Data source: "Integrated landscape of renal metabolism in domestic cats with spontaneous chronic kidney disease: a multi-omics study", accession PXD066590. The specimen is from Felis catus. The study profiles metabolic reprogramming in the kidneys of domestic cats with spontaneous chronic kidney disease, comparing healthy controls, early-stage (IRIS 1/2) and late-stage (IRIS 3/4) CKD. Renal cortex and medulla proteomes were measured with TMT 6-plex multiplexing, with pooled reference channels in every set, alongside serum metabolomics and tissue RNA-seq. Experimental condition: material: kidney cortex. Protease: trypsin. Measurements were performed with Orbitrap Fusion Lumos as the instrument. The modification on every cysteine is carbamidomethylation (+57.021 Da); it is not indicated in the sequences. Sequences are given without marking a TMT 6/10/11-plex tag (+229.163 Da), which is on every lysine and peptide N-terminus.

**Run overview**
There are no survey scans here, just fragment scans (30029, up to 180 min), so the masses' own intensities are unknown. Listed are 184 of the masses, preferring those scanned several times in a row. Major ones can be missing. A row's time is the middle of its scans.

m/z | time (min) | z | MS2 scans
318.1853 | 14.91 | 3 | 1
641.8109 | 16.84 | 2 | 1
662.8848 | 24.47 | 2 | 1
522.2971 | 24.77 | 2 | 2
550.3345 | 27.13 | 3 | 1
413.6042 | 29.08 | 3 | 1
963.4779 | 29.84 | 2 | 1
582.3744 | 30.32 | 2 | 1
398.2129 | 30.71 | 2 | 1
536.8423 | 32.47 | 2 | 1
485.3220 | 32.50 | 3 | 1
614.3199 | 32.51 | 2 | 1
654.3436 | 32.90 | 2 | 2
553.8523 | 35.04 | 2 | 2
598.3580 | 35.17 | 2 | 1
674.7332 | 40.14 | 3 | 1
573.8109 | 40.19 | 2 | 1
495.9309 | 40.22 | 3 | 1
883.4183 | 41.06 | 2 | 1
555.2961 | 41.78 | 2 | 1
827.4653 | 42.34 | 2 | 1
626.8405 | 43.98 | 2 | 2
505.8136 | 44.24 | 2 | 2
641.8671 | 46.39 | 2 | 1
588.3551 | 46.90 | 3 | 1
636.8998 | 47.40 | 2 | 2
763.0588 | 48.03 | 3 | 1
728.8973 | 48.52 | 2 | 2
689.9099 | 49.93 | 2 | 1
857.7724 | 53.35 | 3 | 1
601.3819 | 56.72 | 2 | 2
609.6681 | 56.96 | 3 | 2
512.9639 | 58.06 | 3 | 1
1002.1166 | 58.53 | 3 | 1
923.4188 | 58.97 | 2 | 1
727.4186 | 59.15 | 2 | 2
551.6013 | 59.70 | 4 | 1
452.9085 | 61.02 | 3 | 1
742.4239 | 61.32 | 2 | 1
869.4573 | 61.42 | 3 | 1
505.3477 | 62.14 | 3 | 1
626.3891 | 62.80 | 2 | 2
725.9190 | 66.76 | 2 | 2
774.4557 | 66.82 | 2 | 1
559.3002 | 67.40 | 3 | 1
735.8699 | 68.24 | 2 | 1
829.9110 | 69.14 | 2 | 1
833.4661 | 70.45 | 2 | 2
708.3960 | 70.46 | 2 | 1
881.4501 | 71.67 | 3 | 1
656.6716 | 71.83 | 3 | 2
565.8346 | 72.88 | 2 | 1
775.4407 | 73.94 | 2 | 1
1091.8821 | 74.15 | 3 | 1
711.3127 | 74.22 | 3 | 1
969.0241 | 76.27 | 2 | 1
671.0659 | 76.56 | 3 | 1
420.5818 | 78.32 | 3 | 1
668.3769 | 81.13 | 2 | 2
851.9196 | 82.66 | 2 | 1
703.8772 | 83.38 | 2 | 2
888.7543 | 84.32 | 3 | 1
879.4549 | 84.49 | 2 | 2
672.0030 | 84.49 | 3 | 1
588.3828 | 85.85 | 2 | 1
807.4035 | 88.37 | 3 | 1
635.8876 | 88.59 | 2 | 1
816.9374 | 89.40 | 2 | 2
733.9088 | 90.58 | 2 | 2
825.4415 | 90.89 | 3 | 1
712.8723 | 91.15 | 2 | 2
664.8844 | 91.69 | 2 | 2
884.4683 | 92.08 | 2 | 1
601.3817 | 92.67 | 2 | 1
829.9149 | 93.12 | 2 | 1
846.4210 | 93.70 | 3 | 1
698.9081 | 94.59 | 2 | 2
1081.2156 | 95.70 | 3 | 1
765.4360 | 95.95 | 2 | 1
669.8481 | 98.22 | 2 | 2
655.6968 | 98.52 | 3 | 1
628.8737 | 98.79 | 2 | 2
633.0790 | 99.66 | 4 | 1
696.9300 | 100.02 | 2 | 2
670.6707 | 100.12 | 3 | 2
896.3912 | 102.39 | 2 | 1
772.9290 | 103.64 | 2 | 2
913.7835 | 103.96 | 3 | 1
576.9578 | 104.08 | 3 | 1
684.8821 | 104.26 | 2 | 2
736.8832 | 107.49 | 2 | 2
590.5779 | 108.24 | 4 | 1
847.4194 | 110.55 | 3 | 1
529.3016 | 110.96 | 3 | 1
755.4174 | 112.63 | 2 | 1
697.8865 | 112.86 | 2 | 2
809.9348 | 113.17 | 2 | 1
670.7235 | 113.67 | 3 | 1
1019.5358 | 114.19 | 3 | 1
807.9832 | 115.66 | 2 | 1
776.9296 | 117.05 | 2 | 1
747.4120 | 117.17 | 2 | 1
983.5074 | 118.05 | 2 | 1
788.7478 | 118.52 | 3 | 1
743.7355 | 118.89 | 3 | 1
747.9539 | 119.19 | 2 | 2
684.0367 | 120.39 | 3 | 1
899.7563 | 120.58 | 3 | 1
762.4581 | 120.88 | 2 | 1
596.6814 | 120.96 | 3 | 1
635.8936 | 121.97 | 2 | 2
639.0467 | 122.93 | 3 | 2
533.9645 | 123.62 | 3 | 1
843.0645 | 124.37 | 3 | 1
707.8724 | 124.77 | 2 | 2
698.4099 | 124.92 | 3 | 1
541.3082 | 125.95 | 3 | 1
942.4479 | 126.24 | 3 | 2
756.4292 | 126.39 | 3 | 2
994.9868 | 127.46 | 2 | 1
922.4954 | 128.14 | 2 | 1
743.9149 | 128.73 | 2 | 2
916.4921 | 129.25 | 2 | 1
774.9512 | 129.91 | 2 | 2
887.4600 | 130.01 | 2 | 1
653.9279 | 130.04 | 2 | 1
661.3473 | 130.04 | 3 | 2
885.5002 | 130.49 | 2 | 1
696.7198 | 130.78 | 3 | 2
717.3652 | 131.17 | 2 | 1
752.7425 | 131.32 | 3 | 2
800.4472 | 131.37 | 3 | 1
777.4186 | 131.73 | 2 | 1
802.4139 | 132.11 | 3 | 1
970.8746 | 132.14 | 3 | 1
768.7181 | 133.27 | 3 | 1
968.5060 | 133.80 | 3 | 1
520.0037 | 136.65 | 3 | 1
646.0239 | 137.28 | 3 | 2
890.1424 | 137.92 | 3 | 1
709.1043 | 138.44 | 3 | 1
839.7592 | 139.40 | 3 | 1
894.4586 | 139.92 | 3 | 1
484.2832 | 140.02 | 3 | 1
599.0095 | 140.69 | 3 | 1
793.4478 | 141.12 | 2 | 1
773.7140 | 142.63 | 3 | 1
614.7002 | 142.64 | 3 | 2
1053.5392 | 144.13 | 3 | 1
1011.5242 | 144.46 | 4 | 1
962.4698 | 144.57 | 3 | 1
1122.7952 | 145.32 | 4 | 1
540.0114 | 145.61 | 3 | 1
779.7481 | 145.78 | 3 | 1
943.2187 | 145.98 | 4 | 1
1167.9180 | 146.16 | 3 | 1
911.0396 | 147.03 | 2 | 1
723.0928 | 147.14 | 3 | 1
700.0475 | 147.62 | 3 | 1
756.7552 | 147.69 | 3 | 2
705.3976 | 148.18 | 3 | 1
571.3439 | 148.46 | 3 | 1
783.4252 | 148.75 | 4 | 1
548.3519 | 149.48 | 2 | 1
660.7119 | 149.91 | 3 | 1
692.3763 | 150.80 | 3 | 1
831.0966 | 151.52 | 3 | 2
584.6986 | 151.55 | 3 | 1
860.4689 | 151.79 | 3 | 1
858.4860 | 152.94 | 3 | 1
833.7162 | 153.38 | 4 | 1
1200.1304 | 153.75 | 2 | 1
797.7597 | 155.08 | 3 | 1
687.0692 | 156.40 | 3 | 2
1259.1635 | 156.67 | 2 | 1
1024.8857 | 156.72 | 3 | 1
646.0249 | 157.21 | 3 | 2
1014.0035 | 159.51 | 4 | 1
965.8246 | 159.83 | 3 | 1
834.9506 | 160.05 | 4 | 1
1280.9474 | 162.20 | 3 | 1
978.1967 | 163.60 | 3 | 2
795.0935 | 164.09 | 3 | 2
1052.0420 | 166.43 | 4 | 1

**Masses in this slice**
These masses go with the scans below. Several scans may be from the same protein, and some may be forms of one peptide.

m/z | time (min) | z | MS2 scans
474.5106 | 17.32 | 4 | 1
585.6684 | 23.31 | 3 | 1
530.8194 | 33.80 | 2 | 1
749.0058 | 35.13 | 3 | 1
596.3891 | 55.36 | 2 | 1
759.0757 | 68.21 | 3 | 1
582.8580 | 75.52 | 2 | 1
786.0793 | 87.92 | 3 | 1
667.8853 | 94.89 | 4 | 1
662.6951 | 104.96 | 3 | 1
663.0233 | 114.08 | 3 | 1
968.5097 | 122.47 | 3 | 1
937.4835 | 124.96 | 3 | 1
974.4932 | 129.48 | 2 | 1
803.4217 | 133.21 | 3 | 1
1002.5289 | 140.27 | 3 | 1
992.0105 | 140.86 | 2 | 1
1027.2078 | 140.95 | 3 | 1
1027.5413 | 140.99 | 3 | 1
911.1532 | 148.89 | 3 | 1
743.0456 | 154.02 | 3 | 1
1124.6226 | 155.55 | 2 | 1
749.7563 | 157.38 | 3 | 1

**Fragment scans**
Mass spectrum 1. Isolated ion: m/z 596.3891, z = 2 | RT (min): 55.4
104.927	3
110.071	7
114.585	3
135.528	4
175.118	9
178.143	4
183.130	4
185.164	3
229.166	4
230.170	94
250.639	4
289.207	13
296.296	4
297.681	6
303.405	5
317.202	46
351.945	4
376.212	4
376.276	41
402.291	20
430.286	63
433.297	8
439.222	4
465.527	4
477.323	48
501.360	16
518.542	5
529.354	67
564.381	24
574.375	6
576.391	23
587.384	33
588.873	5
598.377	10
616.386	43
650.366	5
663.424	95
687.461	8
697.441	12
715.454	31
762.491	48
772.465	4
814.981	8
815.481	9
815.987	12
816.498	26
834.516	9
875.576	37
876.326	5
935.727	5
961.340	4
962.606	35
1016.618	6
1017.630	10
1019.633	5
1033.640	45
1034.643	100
Fragment assignments:
376.276	y1
477.323	y2
576.391	y3
663.424	y4
762.491	y5
875.576	y6
317.202	b1
430.286	b2
529.354	b3
616.386	b4
715.454	b5
816.498	b6
598.377	b4-18
697.441	b5-18
289.207	a1
402.291	a2
501.360	a3
687.461	a5
587.384	parent-18^2+
230.170	tag ion
Candidate peptides:
1. SLVSVTK (confidence 99%)

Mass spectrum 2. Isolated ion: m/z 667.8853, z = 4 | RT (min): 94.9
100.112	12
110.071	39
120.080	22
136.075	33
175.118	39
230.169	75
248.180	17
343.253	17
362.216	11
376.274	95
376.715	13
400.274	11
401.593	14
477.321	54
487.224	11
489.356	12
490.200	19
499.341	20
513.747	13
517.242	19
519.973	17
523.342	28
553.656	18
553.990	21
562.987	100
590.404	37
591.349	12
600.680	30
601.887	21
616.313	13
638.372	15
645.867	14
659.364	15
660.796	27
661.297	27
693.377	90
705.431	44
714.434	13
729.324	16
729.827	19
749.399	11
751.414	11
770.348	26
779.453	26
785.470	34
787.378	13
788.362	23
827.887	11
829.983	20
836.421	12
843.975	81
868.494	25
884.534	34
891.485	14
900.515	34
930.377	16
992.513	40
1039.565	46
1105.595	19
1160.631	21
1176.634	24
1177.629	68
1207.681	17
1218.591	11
Fragment assignments:
376.274	y1
477.321	y2
590.404	y3
705.431	y4
868.494	y5
601.887	b4^2+
401.593	b4^3+
779.453	b7^2+
519.973	b7^3+
843.975	b8^2+
562.987	b8^3+
900.515	b9^2+
600.680	b9^3+
1039.565	b11^2+
693.377	b11^3+
136.075	imm(Y)
230.169	tag ion
Candidate peptides:
1. KEKEPEEELYDLTK isolated at M+1 (confidence 99%)

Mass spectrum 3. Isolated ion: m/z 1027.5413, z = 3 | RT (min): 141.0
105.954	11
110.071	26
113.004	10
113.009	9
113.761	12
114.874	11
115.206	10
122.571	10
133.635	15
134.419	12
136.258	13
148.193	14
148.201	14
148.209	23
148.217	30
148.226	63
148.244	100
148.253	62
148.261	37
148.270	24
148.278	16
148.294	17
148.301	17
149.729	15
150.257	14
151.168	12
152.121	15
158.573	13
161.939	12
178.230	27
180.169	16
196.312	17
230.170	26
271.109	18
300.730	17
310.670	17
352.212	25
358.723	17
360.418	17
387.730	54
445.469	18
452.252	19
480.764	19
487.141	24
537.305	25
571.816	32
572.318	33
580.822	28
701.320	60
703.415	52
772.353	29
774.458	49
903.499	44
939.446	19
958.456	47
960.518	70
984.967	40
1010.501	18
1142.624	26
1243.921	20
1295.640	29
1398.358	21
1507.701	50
Fragment assignments:
701.320	y6
772.353	y7
958.456	y9
1295.640	y12
1507.701	y14
703.415	b5
774.458	b6
903.499	b7
960.518	b8
572.318	b4-18
1142.624	b10-18
110.071	imm(H)
230.170	tag ion
Candidate peptides:
1. TATSLAEGLSLVVTPDSIHSVAPENEGR isolated at M+1 (confidence 90%)

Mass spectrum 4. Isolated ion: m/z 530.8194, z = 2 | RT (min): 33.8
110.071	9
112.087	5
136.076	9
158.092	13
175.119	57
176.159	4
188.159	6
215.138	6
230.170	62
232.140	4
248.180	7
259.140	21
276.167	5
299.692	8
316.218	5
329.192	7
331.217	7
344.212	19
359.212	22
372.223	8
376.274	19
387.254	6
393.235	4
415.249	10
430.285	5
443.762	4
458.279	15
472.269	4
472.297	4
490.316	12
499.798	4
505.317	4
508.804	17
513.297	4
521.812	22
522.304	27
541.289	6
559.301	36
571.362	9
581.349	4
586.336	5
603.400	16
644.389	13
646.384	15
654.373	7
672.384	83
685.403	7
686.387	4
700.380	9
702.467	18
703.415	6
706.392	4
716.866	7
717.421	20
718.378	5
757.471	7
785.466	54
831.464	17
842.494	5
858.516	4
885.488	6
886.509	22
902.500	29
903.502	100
Fragment assignments:
175.119	y1
276.167	y2
646.384	y6
717.421	y7
359.212	y7^2+
344.212	b1
415.249	b2
472.269	b3
559.301	b4
672.384	b5
785.466	b6
886.509	b7
158.092	y1-17
259.140	y2-17
372.223	y3-17
541.289	b4-18
654.373	b5-18
316.218	a1
387.254	a2
644.389	a5
757.471	a6
858.516	a7
521.812	parent-18^2+
522.304	parent-17^2+
215.138	internal LT
112.087	imm(R-17)
230.170	tag ion
Candidate peptides:
1. NAGSLLTR (confidence 99%)

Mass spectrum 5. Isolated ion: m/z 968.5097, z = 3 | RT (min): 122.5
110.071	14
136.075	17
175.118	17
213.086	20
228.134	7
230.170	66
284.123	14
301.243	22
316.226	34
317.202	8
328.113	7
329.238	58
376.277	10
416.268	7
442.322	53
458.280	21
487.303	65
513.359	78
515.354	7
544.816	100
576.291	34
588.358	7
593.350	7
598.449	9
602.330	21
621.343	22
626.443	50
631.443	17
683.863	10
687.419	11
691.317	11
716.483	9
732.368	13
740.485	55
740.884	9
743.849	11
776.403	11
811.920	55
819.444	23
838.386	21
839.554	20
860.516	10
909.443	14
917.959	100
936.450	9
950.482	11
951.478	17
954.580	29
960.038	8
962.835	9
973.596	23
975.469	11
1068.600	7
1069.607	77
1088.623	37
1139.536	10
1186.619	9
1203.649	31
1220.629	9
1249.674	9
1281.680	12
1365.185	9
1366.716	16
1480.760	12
Fragment assignments: none
Candidate peptides: unassigned

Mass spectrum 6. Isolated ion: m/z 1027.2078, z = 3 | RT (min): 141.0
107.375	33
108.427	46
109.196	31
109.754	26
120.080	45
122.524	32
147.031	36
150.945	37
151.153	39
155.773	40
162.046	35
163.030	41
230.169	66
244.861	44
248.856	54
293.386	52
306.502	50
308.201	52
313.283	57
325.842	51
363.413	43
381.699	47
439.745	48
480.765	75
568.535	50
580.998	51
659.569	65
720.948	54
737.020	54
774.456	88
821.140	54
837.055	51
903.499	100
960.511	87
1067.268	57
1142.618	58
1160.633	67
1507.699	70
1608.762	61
Fragment assignments:
1507.699	y14
1608.762	y15
774.456	b6
903.499	b7
960.511	b8
1160.633	b10
1142.618	b10-18
230.169	tag ion
Candidate peptides:
1. TATSLAEGLSLVVTPDSIHSVAPENEGR (confidence 60%)
2. other (confidence 40%)

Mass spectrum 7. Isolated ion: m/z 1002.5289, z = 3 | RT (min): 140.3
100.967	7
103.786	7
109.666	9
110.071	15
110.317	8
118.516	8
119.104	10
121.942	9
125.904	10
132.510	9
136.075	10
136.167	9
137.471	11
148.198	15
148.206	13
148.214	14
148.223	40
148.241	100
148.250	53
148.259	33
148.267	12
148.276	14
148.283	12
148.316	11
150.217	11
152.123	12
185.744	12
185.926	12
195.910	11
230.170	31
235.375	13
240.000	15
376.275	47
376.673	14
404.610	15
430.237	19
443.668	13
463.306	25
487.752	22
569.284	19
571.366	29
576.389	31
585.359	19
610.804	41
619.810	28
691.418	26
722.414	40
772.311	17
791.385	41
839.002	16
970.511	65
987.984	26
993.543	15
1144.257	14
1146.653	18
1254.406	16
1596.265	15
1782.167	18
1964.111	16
Fragment assignments:
376.275	y1
463.306	y2
576.389	y3
691.418	y4
1146.653	y8
585.359	b3
722.414	b4
430.237	b5^2+
487.752	b6^2+
569.284	b7^2+
619.810	b8^2+
987.984	b14^2+
610.804	b8-18^2+
791.385	b11-18^2+
110.071	imm(H)
136.075	imm(Y)
230.170	tag ion
Candidate peptides:
1. NLQHHDYTPYTFLDLNLDLSK (confidence 99%)

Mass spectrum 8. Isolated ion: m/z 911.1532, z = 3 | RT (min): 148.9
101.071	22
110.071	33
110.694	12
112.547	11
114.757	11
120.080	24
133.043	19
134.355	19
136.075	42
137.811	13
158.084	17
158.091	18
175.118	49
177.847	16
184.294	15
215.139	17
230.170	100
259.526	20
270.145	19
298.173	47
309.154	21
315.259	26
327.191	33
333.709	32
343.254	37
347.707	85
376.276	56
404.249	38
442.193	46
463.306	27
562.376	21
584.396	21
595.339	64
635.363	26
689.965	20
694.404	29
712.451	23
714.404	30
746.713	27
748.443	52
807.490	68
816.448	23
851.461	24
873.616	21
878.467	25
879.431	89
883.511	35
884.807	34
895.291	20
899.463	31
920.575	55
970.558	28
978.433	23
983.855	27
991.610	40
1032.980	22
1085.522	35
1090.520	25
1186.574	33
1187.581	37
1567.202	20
Fragment assignments:
175.118	y1
899.463	y7
1085.522	y9
1186.574	y10
343.254	b1
595.339	b3
298.173	b3^2+
694.404	b4
347.707	b4^2+
807.490	b5
404.249	b5^2+
920.575	b6
991.610	b7
158.091	y1-17
315.259	a1
442.193	internal PGTAD
110.071	imm(H)
120.080	imm(F)
136.075	imm(Y)
230.170	tag ion
1187.581	y10 isotope
Candidate peptides:
1. LHDVLIAPGTADLTADVDFSYLR (confidence 90%)

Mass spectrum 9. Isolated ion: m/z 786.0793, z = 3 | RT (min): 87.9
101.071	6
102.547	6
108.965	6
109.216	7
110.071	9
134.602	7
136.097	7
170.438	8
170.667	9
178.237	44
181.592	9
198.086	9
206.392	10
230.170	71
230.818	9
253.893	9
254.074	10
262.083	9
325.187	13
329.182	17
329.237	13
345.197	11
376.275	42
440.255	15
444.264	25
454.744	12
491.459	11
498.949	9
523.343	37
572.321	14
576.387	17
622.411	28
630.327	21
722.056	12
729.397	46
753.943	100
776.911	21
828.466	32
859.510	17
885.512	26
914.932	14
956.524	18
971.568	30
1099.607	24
Fragment assignments: none
Candidate peptides: no peptide assigned

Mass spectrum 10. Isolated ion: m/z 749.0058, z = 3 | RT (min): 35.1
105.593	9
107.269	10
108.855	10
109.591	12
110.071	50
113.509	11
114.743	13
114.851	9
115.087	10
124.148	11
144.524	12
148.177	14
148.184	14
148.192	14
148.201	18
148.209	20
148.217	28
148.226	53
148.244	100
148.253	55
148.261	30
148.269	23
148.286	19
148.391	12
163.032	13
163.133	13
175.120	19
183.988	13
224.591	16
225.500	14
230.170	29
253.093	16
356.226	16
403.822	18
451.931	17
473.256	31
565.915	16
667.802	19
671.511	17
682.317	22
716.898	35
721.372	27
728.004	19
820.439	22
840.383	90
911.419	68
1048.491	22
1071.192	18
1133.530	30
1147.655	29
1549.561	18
Fragment assignments:
175.120	y1
682.317	y6
840.383	y8
911.419	y9
1048.491	y10
473.256	b2
721.372	b4
820.439	b5
667.802	b9^2+
1133.530	b8-64
110.071	imm(H)
230.170	tag ion
Candidate peptides:
1. QDFTVM[+15.9949]DDHAGTYGTGER (confidence 90%)

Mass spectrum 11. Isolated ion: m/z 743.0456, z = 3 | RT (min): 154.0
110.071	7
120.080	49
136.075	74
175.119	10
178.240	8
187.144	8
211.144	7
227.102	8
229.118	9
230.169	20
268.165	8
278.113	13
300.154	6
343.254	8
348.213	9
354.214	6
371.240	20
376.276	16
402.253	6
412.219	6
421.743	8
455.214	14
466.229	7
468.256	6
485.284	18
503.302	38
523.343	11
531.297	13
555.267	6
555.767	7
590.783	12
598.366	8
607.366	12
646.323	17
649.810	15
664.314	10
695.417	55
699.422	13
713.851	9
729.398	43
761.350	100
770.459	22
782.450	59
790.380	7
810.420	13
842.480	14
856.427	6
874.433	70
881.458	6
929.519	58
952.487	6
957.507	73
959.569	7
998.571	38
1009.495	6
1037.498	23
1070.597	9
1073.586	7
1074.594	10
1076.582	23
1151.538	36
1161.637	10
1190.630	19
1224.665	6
Fragment assignments:
175.119	y1
371.240	y3
485.284	y4
598.366	y5
695.417	y6
348.213	y6^2+
782.450	y7
929.519	y8
1076.582	y9
1190.630	y10
402.253	b2
531.297	b3
646.323	b4
761.350	b5
874.433	b6
1037.498	b7
1151.538	b8
354.214	y3-17
468.256	y4-17
856.427	b6-18
503.302	a3
1009.495	a7
211.144	internal PL
229.118	internal DI
278.113	internal YN
412.219	internal SPLN
120.080	imm(F)
136.075	imm(Y)
230.169	tag ion
Candidate peptides:
1. ATEN[+0.9840]DIYNFFSPLNPVR (confidence 99%)

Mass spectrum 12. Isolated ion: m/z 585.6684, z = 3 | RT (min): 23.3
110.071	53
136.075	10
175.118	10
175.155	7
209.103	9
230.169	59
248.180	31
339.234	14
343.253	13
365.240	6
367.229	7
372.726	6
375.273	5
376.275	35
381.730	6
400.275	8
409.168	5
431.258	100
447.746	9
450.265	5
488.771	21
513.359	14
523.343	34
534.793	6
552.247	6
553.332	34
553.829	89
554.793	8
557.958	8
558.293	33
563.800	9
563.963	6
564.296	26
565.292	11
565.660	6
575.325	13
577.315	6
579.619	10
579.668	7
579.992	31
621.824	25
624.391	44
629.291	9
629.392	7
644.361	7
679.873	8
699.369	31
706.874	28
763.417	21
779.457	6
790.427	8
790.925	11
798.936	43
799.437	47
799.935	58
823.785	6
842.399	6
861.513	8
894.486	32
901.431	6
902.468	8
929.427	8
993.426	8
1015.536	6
Fragment assignments:
376.275	y1
861.513	y5
431.258	y5^2+
488.771	y6^2+
621.824	y8^2+
706.874	y10^2+
343.253	b1
400.275	b2
513.359	b3
779.457	b5
894.486	b6
447.746	b6^2+
629.392	y3-17
579.668	parent-18^3+
579.992	parent-17^3+
110.071	imm(H)
230.169	tag ion
Candidate peptides:
1. LGIHEDSQNRK (confidence 99%)

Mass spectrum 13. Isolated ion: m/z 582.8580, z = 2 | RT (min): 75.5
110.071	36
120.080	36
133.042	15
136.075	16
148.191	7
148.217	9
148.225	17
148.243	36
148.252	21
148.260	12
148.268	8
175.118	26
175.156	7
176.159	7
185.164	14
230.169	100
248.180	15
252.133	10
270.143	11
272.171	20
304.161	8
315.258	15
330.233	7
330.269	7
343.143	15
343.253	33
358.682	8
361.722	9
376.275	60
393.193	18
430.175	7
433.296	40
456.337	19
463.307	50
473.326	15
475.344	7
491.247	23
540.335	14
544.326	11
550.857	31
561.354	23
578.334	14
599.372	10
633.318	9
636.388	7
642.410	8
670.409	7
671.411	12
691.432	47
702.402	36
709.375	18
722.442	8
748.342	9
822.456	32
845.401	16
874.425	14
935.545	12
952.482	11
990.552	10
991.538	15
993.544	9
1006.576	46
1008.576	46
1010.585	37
Fragment assignments: none
Candidate peptides: unassigned

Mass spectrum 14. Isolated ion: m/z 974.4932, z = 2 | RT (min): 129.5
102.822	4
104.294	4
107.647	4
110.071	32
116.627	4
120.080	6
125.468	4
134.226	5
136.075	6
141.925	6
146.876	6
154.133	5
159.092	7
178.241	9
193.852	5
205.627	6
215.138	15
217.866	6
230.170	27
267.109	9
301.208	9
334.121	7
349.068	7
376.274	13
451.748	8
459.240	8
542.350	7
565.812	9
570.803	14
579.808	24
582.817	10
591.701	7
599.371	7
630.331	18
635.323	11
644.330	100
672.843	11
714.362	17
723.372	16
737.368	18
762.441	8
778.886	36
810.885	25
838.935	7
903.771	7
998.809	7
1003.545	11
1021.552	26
Fragment assignments:
215.138	y2
301.208	b1
542.350	b3
762.441	b5
1021.552	b8
579.808	b9^2+
644.330	b10^2+
737.368	b11^2+
810.885	b12^2+
1003.545	b8-18
570.803	b9-18^2+
635.323	b10-18^2+
267.109	internal HE
334.121	internal WM[+15.9949]
110.071	imm(H)
136.075	imm(Y)
159.092	imm(W)
230.170	tag ion
Candidate peptides:
1. AIQYGTGTHEWM[+15.9949]LPV (confidence 98%)

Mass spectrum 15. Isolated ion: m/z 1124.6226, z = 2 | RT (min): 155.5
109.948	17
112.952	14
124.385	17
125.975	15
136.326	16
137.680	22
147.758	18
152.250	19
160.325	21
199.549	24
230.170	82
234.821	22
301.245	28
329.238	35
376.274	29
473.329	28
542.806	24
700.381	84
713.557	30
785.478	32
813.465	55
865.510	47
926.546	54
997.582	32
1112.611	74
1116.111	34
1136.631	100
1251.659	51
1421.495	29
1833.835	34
Fragment assignments:
865.510	y7
1136.631	y10
1251.659	y11
329.238	b1
700.381	b4
813.465	b5
926.546	b6
997.582	b7
1112.611	b8
301.245	a1
1116.111	parent-17^2+
230.170	tag ion
Candidate peptides:
1. VQENLLAN[+0.9840]GVDLVTYITR (confidence 85%)
2. other (confidence 15%)

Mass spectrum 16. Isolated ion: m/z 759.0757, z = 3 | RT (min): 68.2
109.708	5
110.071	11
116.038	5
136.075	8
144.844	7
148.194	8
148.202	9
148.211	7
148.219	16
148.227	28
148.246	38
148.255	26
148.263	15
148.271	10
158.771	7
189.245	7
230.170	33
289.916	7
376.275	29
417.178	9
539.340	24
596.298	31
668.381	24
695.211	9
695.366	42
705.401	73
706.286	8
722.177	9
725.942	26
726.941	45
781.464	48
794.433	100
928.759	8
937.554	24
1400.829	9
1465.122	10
Fragment assignments:
376.275	y1
539.340	y2
668.381	y3
781.464	y4
937.554	y6
596.298	b3
695.366	b4
794.433	b5
417.178	internal PTM[+15.9949]A
110.071	imm(H)
136.075	imm(Y)
230.170	tag ion
Candidate peptides:
1. HNDVVPTM[+15.9949]AQGVIEYK (confidence 98%)

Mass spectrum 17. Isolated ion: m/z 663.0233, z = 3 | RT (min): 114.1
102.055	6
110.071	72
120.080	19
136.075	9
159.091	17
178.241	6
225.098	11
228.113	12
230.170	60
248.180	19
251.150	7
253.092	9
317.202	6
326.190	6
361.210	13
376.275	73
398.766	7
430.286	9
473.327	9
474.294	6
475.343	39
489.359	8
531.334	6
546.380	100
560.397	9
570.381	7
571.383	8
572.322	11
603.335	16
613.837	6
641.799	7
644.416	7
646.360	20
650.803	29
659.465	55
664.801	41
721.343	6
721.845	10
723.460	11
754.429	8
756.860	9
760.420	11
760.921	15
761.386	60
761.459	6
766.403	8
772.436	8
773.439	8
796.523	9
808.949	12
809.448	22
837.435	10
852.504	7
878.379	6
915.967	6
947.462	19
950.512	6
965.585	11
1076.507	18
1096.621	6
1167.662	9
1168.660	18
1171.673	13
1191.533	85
Fragment assignments:
376.275	y1
475.343	y2
546.380	y3
659.465	y4
796.523	y5
398.766	y5^2+
613.837	y8^2+
317.202	b1
430.286	b2
531.334	b3
646.360	b4
761.386	b5
947.462	b6
1076.507	b7
1191.533	b8
664.801	b9^2+
721.343	b10^2+
756.860	b11^2+
225.098	internal DH-28
251.150	internal HL
253.092	internal DH
102.055	imm(E)
110.071	imm(H)
159.091	imm(W)
230.170	tag ion
721.845	b10^2+ isotope
Candidate peptides:
1. SLTN[+0.9840]DWEDHLAVK (confidence 99%)

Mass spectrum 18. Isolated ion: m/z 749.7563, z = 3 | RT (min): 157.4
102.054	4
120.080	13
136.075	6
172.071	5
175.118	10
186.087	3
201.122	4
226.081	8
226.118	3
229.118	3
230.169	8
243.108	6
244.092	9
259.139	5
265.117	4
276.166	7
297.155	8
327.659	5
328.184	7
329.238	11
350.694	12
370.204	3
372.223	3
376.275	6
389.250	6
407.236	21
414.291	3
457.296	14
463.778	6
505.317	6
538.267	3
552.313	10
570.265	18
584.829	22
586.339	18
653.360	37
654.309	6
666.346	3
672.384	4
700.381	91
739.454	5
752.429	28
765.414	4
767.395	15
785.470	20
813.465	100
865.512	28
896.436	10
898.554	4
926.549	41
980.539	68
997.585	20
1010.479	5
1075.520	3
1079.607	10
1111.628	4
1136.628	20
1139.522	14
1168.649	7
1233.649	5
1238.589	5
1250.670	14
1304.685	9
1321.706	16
Compared with scan 15, the neutral mass is about 0.98 Da lighter. Shared peaks include that scan's b1, b4, b5, b6, b7, y7 and y10. Moved by the same mass: that scan's b8 to 1111.628, y11 to 1250.670.
Fragment assignments:
175.118	y1
276.166	y2
389.250	y3
552.313	y4
653.360	y5
752.429	y6
865.512	y7
980.539	y8
1079.607	y9
1136.628	y10
1250.670	y11
1321.706	y12
329.238	b1
457.296	b2
586.339	b3
700.381	b4
813.465	b5
926.549	b6
997.585	b7
1111.628	b8
1168.649	b9
259.139	y2-17
372.223	y3-17
1233.649	y11-17
1304.685	y12-17
672.384	a4
785.470	a5
898.554	a6
172.071	internal NG
186.087	internal AN
201.122	internal VT
226.081	internal EN-18
229.118	internal DL
243.108	internal ANG
244.092	internal EN
265.117	internal TY
328.184	internal VDL
102.054	imm(E)
136.075	imm(Y)
230.169	tag ion
Candidate peptides:
1. VQENLLANGVDLVTYITR (confidence 99%)

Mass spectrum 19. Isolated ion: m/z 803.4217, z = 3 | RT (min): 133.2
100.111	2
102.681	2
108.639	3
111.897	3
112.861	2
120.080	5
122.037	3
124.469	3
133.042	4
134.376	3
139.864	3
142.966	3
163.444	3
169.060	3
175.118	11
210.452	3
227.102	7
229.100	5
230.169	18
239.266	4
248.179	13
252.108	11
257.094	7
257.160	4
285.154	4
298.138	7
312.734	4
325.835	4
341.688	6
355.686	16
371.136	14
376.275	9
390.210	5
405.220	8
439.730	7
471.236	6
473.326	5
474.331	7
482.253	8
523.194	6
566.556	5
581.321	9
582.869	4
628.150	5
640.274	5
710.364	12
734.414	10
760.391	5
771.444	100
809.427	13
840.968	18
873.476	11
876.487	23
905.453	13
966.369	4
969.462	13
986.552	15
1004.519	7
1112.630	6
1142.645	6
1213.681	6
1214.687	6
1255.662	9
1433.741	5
Fragment assignments:
175.118	y1
390.210	y3
760.391	y6
873.476	y7
986.552	y8
1142.645	y10
1213.681	y11
482.253	b2
581.321	b3
710.364	b4
355.686	b4^2+
809.427	b5
405.220	b5^2+
969.462	b6
905.453	y16-18^2+
298.138	internal PEA
133.042	imm(C(cam))
230.169	tag ion
1214.687	y11 isotope
Candidate peptides:
1. DHVEVCPEAGVIIQELSQR (confidence 99%)

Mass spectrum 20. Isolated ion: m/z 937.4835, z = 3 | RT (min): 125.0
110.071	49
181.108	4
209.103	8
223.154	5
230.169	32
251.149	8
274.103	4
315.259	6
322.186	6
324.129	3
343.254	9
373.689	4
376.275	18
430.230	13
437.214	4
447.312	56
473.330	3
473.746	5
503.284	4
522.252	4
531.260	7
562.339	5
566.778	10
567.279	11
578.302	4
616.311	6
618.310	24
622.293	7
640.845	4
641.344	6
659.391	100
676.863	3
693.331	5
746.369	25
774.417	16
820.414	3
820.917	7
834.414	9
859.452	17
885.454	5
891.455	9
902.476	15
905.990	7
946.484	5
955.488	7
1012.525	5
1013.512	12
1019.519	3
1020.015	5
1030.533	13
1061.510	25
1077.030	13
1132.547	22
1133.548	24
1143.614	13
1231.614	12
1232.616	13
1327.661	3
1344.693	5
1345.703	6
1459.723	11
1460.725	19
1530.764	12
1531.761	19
Fragment assignments:
376.275	y1
447.312	y2
562.339	y3
659.391	y4
774.417	y5
902.476	y6
1030.533	y7
1143.614	y8
640.845	y9^2+
343.254	b1
503.284	b2
618.310	b3
746.369	b4
859.452	b5
946.484	b6
1061.510	b7
1132.547	b8
1231.614	b9
1344.693	b10
1459.723	b11
1530.764	b12
834.414	b13^2+
885.454	y6-17
1012.525	y7-18
1013.512	y7-17
1327.661	b10-17
315.259	a1
181.108	internal AH-28
209.103	internal AH
223.154	internal HL-28
251.149	internal HL
274.103	internal SDA
322.186	internal AHL
324.129	internal DAH
437.214	internal LDAH
110.071	imm(H)
230.169	tag ion
1133.548	b8 isotope
1232.616	b9 isotope
1345.703	b10 isotope
1460.725	b11 isotope
1531.761	b12 isotope
Candidate peptides:
1. ICDQISDAVLDAHLQQDPDAK (confidence 99%)

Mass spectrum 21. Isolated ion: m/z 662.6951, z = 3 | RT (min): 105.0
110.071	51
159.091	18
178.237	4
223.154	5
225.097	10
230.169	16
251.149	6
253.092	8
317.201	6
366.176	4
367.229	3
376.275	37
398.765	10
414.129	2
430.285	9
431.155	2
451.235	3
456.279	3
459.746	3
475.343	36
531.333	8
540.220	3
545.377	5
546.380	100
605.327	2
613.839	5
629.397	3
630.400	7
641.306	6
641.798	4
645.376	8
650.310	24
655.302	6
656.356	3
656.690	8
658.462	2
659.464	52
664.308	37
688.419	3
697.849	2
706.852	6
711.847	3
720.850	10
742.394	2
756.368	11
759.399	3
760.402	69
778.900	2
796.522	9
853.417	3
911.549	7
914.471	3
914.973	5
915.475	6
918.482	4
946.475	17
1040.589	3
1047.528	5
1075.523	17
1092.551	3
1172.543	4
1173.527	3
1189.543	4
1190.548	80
Against scan 17, the neutral mass is about 0.98 Da lighter. The peaks in common include scan 17's b3, y1, y2, y3, y4, y5, y5^2+ and y8^2+. Shifted by that mass: that scan's b4 to 645.376, b5 to 760.402, b6 to 946.475, b7 to 1075.523, b8 to 1190.548.
Fragment assignments:
376.275	y1
475.343	y2
546.380	y3
659.464	y4
796.522	y5
398.765	y5^2+
911.549	y6
456.279	y6^2+
1040.589	y7
613.839	y8^2+
778.900	y11^2+
317.201	b1
430.285	b2
531.333	b3
645.376	b4
760.402	b5
946.475	b6
1075.523	b7
1190.548	b8
664.308	b9^2+
720.850	b10^2+
756.368	b11^2+
605.327	y8-17^2+
742.394	b5-18
1172.543	b8-18
1173.527	b8-17
655.302	b9-18^2+
711.847	b10-18^2+
918.482	a6
1047.528	a7
656.690	parent-18^3+
223.154	internal HL-28
225.097	internal DH-28
251.149	internal HL
253.092	internal DH
366.176	internal DHL
431.155	internal DWE
110.071	imm(H)
159.091	imm(W)
230.169	tag ion
Candidate peptides:
1. SLTNDWEDHLAVK (confidence 99%)

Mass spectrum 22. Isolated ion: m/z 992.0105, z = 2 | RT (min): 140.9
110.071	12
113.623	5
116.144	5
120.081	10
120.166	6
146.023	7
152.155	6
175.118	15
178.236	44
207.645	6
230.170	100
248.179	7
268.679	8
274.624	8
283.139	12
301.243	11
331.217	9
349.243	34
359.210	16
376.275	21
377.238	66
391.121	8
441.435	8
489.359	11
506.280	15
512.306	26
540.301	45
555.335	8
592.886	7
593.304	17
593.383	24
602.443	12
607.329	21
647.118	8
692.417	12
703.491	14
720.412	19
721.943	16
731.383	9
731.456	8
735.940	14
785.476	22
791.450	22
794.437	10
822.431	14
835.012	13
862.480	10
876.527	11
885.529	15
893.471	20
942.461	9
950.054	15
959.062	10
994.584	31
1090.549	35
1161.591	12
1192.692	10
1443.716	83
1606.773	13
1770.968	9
Fragment assignments:
175.118	y1
593.304	y5
1090.549	y10
1161.591	y11
1443.716	y14
1606.773	y15
377.238	b1
540.301	b2
822.431	b5
893.471	b6
349.243	a1
512.306	a2
794.437	a5
283.139	internal PGQ
120.081	imm(F)
230.170	tag ion
Candidate peptides:
1. FYPGQAPSLAEAFAER (confidence 90%)
Likely interfering peptide: EFTLAASTTETLLK [z=2] - y1 376.275, y2 489.359, b2 506.280, y3 602.443, b3 607.329, y4 703.491, b4 720.412, b5 791.450, b6 862.480, y9 1192.692

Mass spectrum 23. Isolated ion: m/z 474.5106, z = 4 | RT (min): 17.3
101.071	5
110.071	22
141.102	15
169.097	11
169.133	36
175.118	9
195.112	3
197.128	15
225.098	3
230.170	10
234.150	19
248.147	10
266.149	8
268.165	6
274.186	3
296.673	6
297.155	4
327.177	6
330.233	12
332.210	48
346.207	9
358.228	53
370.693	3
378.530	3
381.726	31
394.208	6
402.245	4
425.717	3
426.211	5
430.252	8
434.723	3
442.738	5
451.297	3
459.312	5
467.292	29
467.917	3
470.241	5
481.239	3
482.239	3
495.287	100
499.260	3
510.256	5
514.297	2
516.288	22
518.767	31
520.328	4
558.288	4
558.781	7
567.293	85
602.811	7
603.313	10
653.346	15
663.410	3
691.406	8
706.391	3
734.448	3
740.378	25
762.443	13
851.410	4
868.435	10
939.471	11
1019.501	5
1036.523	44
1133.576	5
Fragment assignments:
175.118	y1
274.186	y2
402.245	y3
516.288	y4
653.346	y5
327.177	y5^2+
740.378	y6
370.693	y6^2+
868.435	y7
434.723	y7^2+
939.471	y8
470.241	y8^2+
1036.523	y9
518.767	y9^2+
1133.576	y10
567.293	y10^2+
378.530	y10^3+
602.811	y11^2+
358.228	b1
495.287	b2
248.147	b2^2+
296.673	b3^2+
691.406	b4
346.207	b4^2+
762.443	b5
381.726	b5^2+
430.252	b6^2+
514.297	b8^2+
499.260	y4-17
851.410	y7-17
425.717	y7-18^2+
426.211	y7-17^2+
1019.501	y9-17
510.256	y9-17^2+
558.288	y10-18^2+
558.781	y10-17^2+
330.233	a1
467.292	a2
663.410	a4
734.448	a5
141.102	internal AP-28
169.097	internal AP
169.133	internal PV-28
195.112	internal PP
197.128	internal PV
225.098	internal SH
266.149	internal APP
268.165	internal PVA
297.155	internal PAQ
394.208	internal PPAQ
481.239	internal PPAQS
101.071	imm(Q)
110.071	imm(H)
230.170	tag ion
603.313	y11^2+ isotope
Candidate peptides:
1. QHPVAPPAQSHNQVR (confidence 99%)

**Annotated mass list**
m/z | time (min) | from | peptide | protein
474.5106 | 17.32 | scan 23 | QHPVAPPAQSHNQVR | ZYX
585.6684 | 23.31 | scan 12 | LGIHEDSQNRK | HSP90AA1
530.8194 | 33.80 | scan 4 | NAGSLLTR | ATP6V1C1
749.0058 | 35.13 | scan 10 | QDFTVM[+15.9949]DDHAGTYGTGER | MAPT
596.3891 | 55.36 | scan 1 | SLVSVTK | HSP90AB1
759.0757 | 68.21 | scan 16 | HNDVVPTM[+15.9949]AQGVIEYK | PDK3
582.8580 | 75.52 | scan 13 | no label | -
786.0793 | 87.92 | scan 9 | no label | -
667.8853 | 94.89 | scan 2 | KEKEPEEELYDLTK isolated at M+1 | FERMT3
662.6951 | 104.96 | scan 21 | SLTNDWEDHLAVK | HSP90AA1
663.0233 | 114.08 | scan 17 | SLTN[+0.9840]DWEDHLAVK | HSP90AA1
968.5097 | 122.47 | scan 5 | no label | -
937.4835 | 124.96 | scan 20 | ICDQISDAVLDAHLQQDPDAK | MAT2A
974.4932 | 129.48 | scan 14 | AIQYGTGTHEWM[+15.9949]LPV | BCAT2
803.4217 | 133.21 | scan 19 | DHVEVCPEAGVIIQELSQR | NDUFAF7
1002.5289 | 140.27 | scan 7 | NLQHHDYTPYTFLDLNLDLSK | NDUFV3
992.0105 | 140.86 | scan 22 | FYPGQAPSLAEAFAER | BCS1L
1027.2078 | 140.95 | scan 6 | TATSLAEGLSLVVTPDSIHSVAPENEGR (uncertain) | TMEM43, if the peptide is right
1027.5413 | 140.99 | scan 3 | TATSLAEGLSLVVTPDSIHSVAPENEGR isolated at M+1 | TMEM43
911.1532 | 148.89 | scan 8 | LHDVLIAPGTADLTADVDFSYLR | NDUFAF7
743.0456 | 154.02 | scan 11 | ATEN[+0.9840]DIYNFFSPLNPVR | HNRNPF
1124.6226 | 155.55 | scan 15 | VQENLLAN[+0.9840]GVDLVTYITR | ATP6V1C1
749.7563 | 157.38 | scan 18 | VQENLLANGVDLVTYITR | ATP6V1C1

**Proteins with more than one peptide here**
- Scans 4, 15 and 18: 2 peptides of V-type proton ATPase subunit C (ATP6V1C1, A0ABI7Y5Y2). These scans cover residues 87-104 and 157-164 of its 439 residues.
- Scans 8 and 19: 2 peptides of Protein arginine methyltransferase NDUFAF7 (NDUFAF7, A0ABI7XIX0). These scans cover residues 270-288 and 319-341 of its 440 residues.
- Scans 12, 17 and 21: 2 peptides of Heat shock protein 90 alpha family class A member 1 (HSP90AA1, A0ABI7XXT9). These scans cover residues 371-383 and 503-513 of its 788 residues.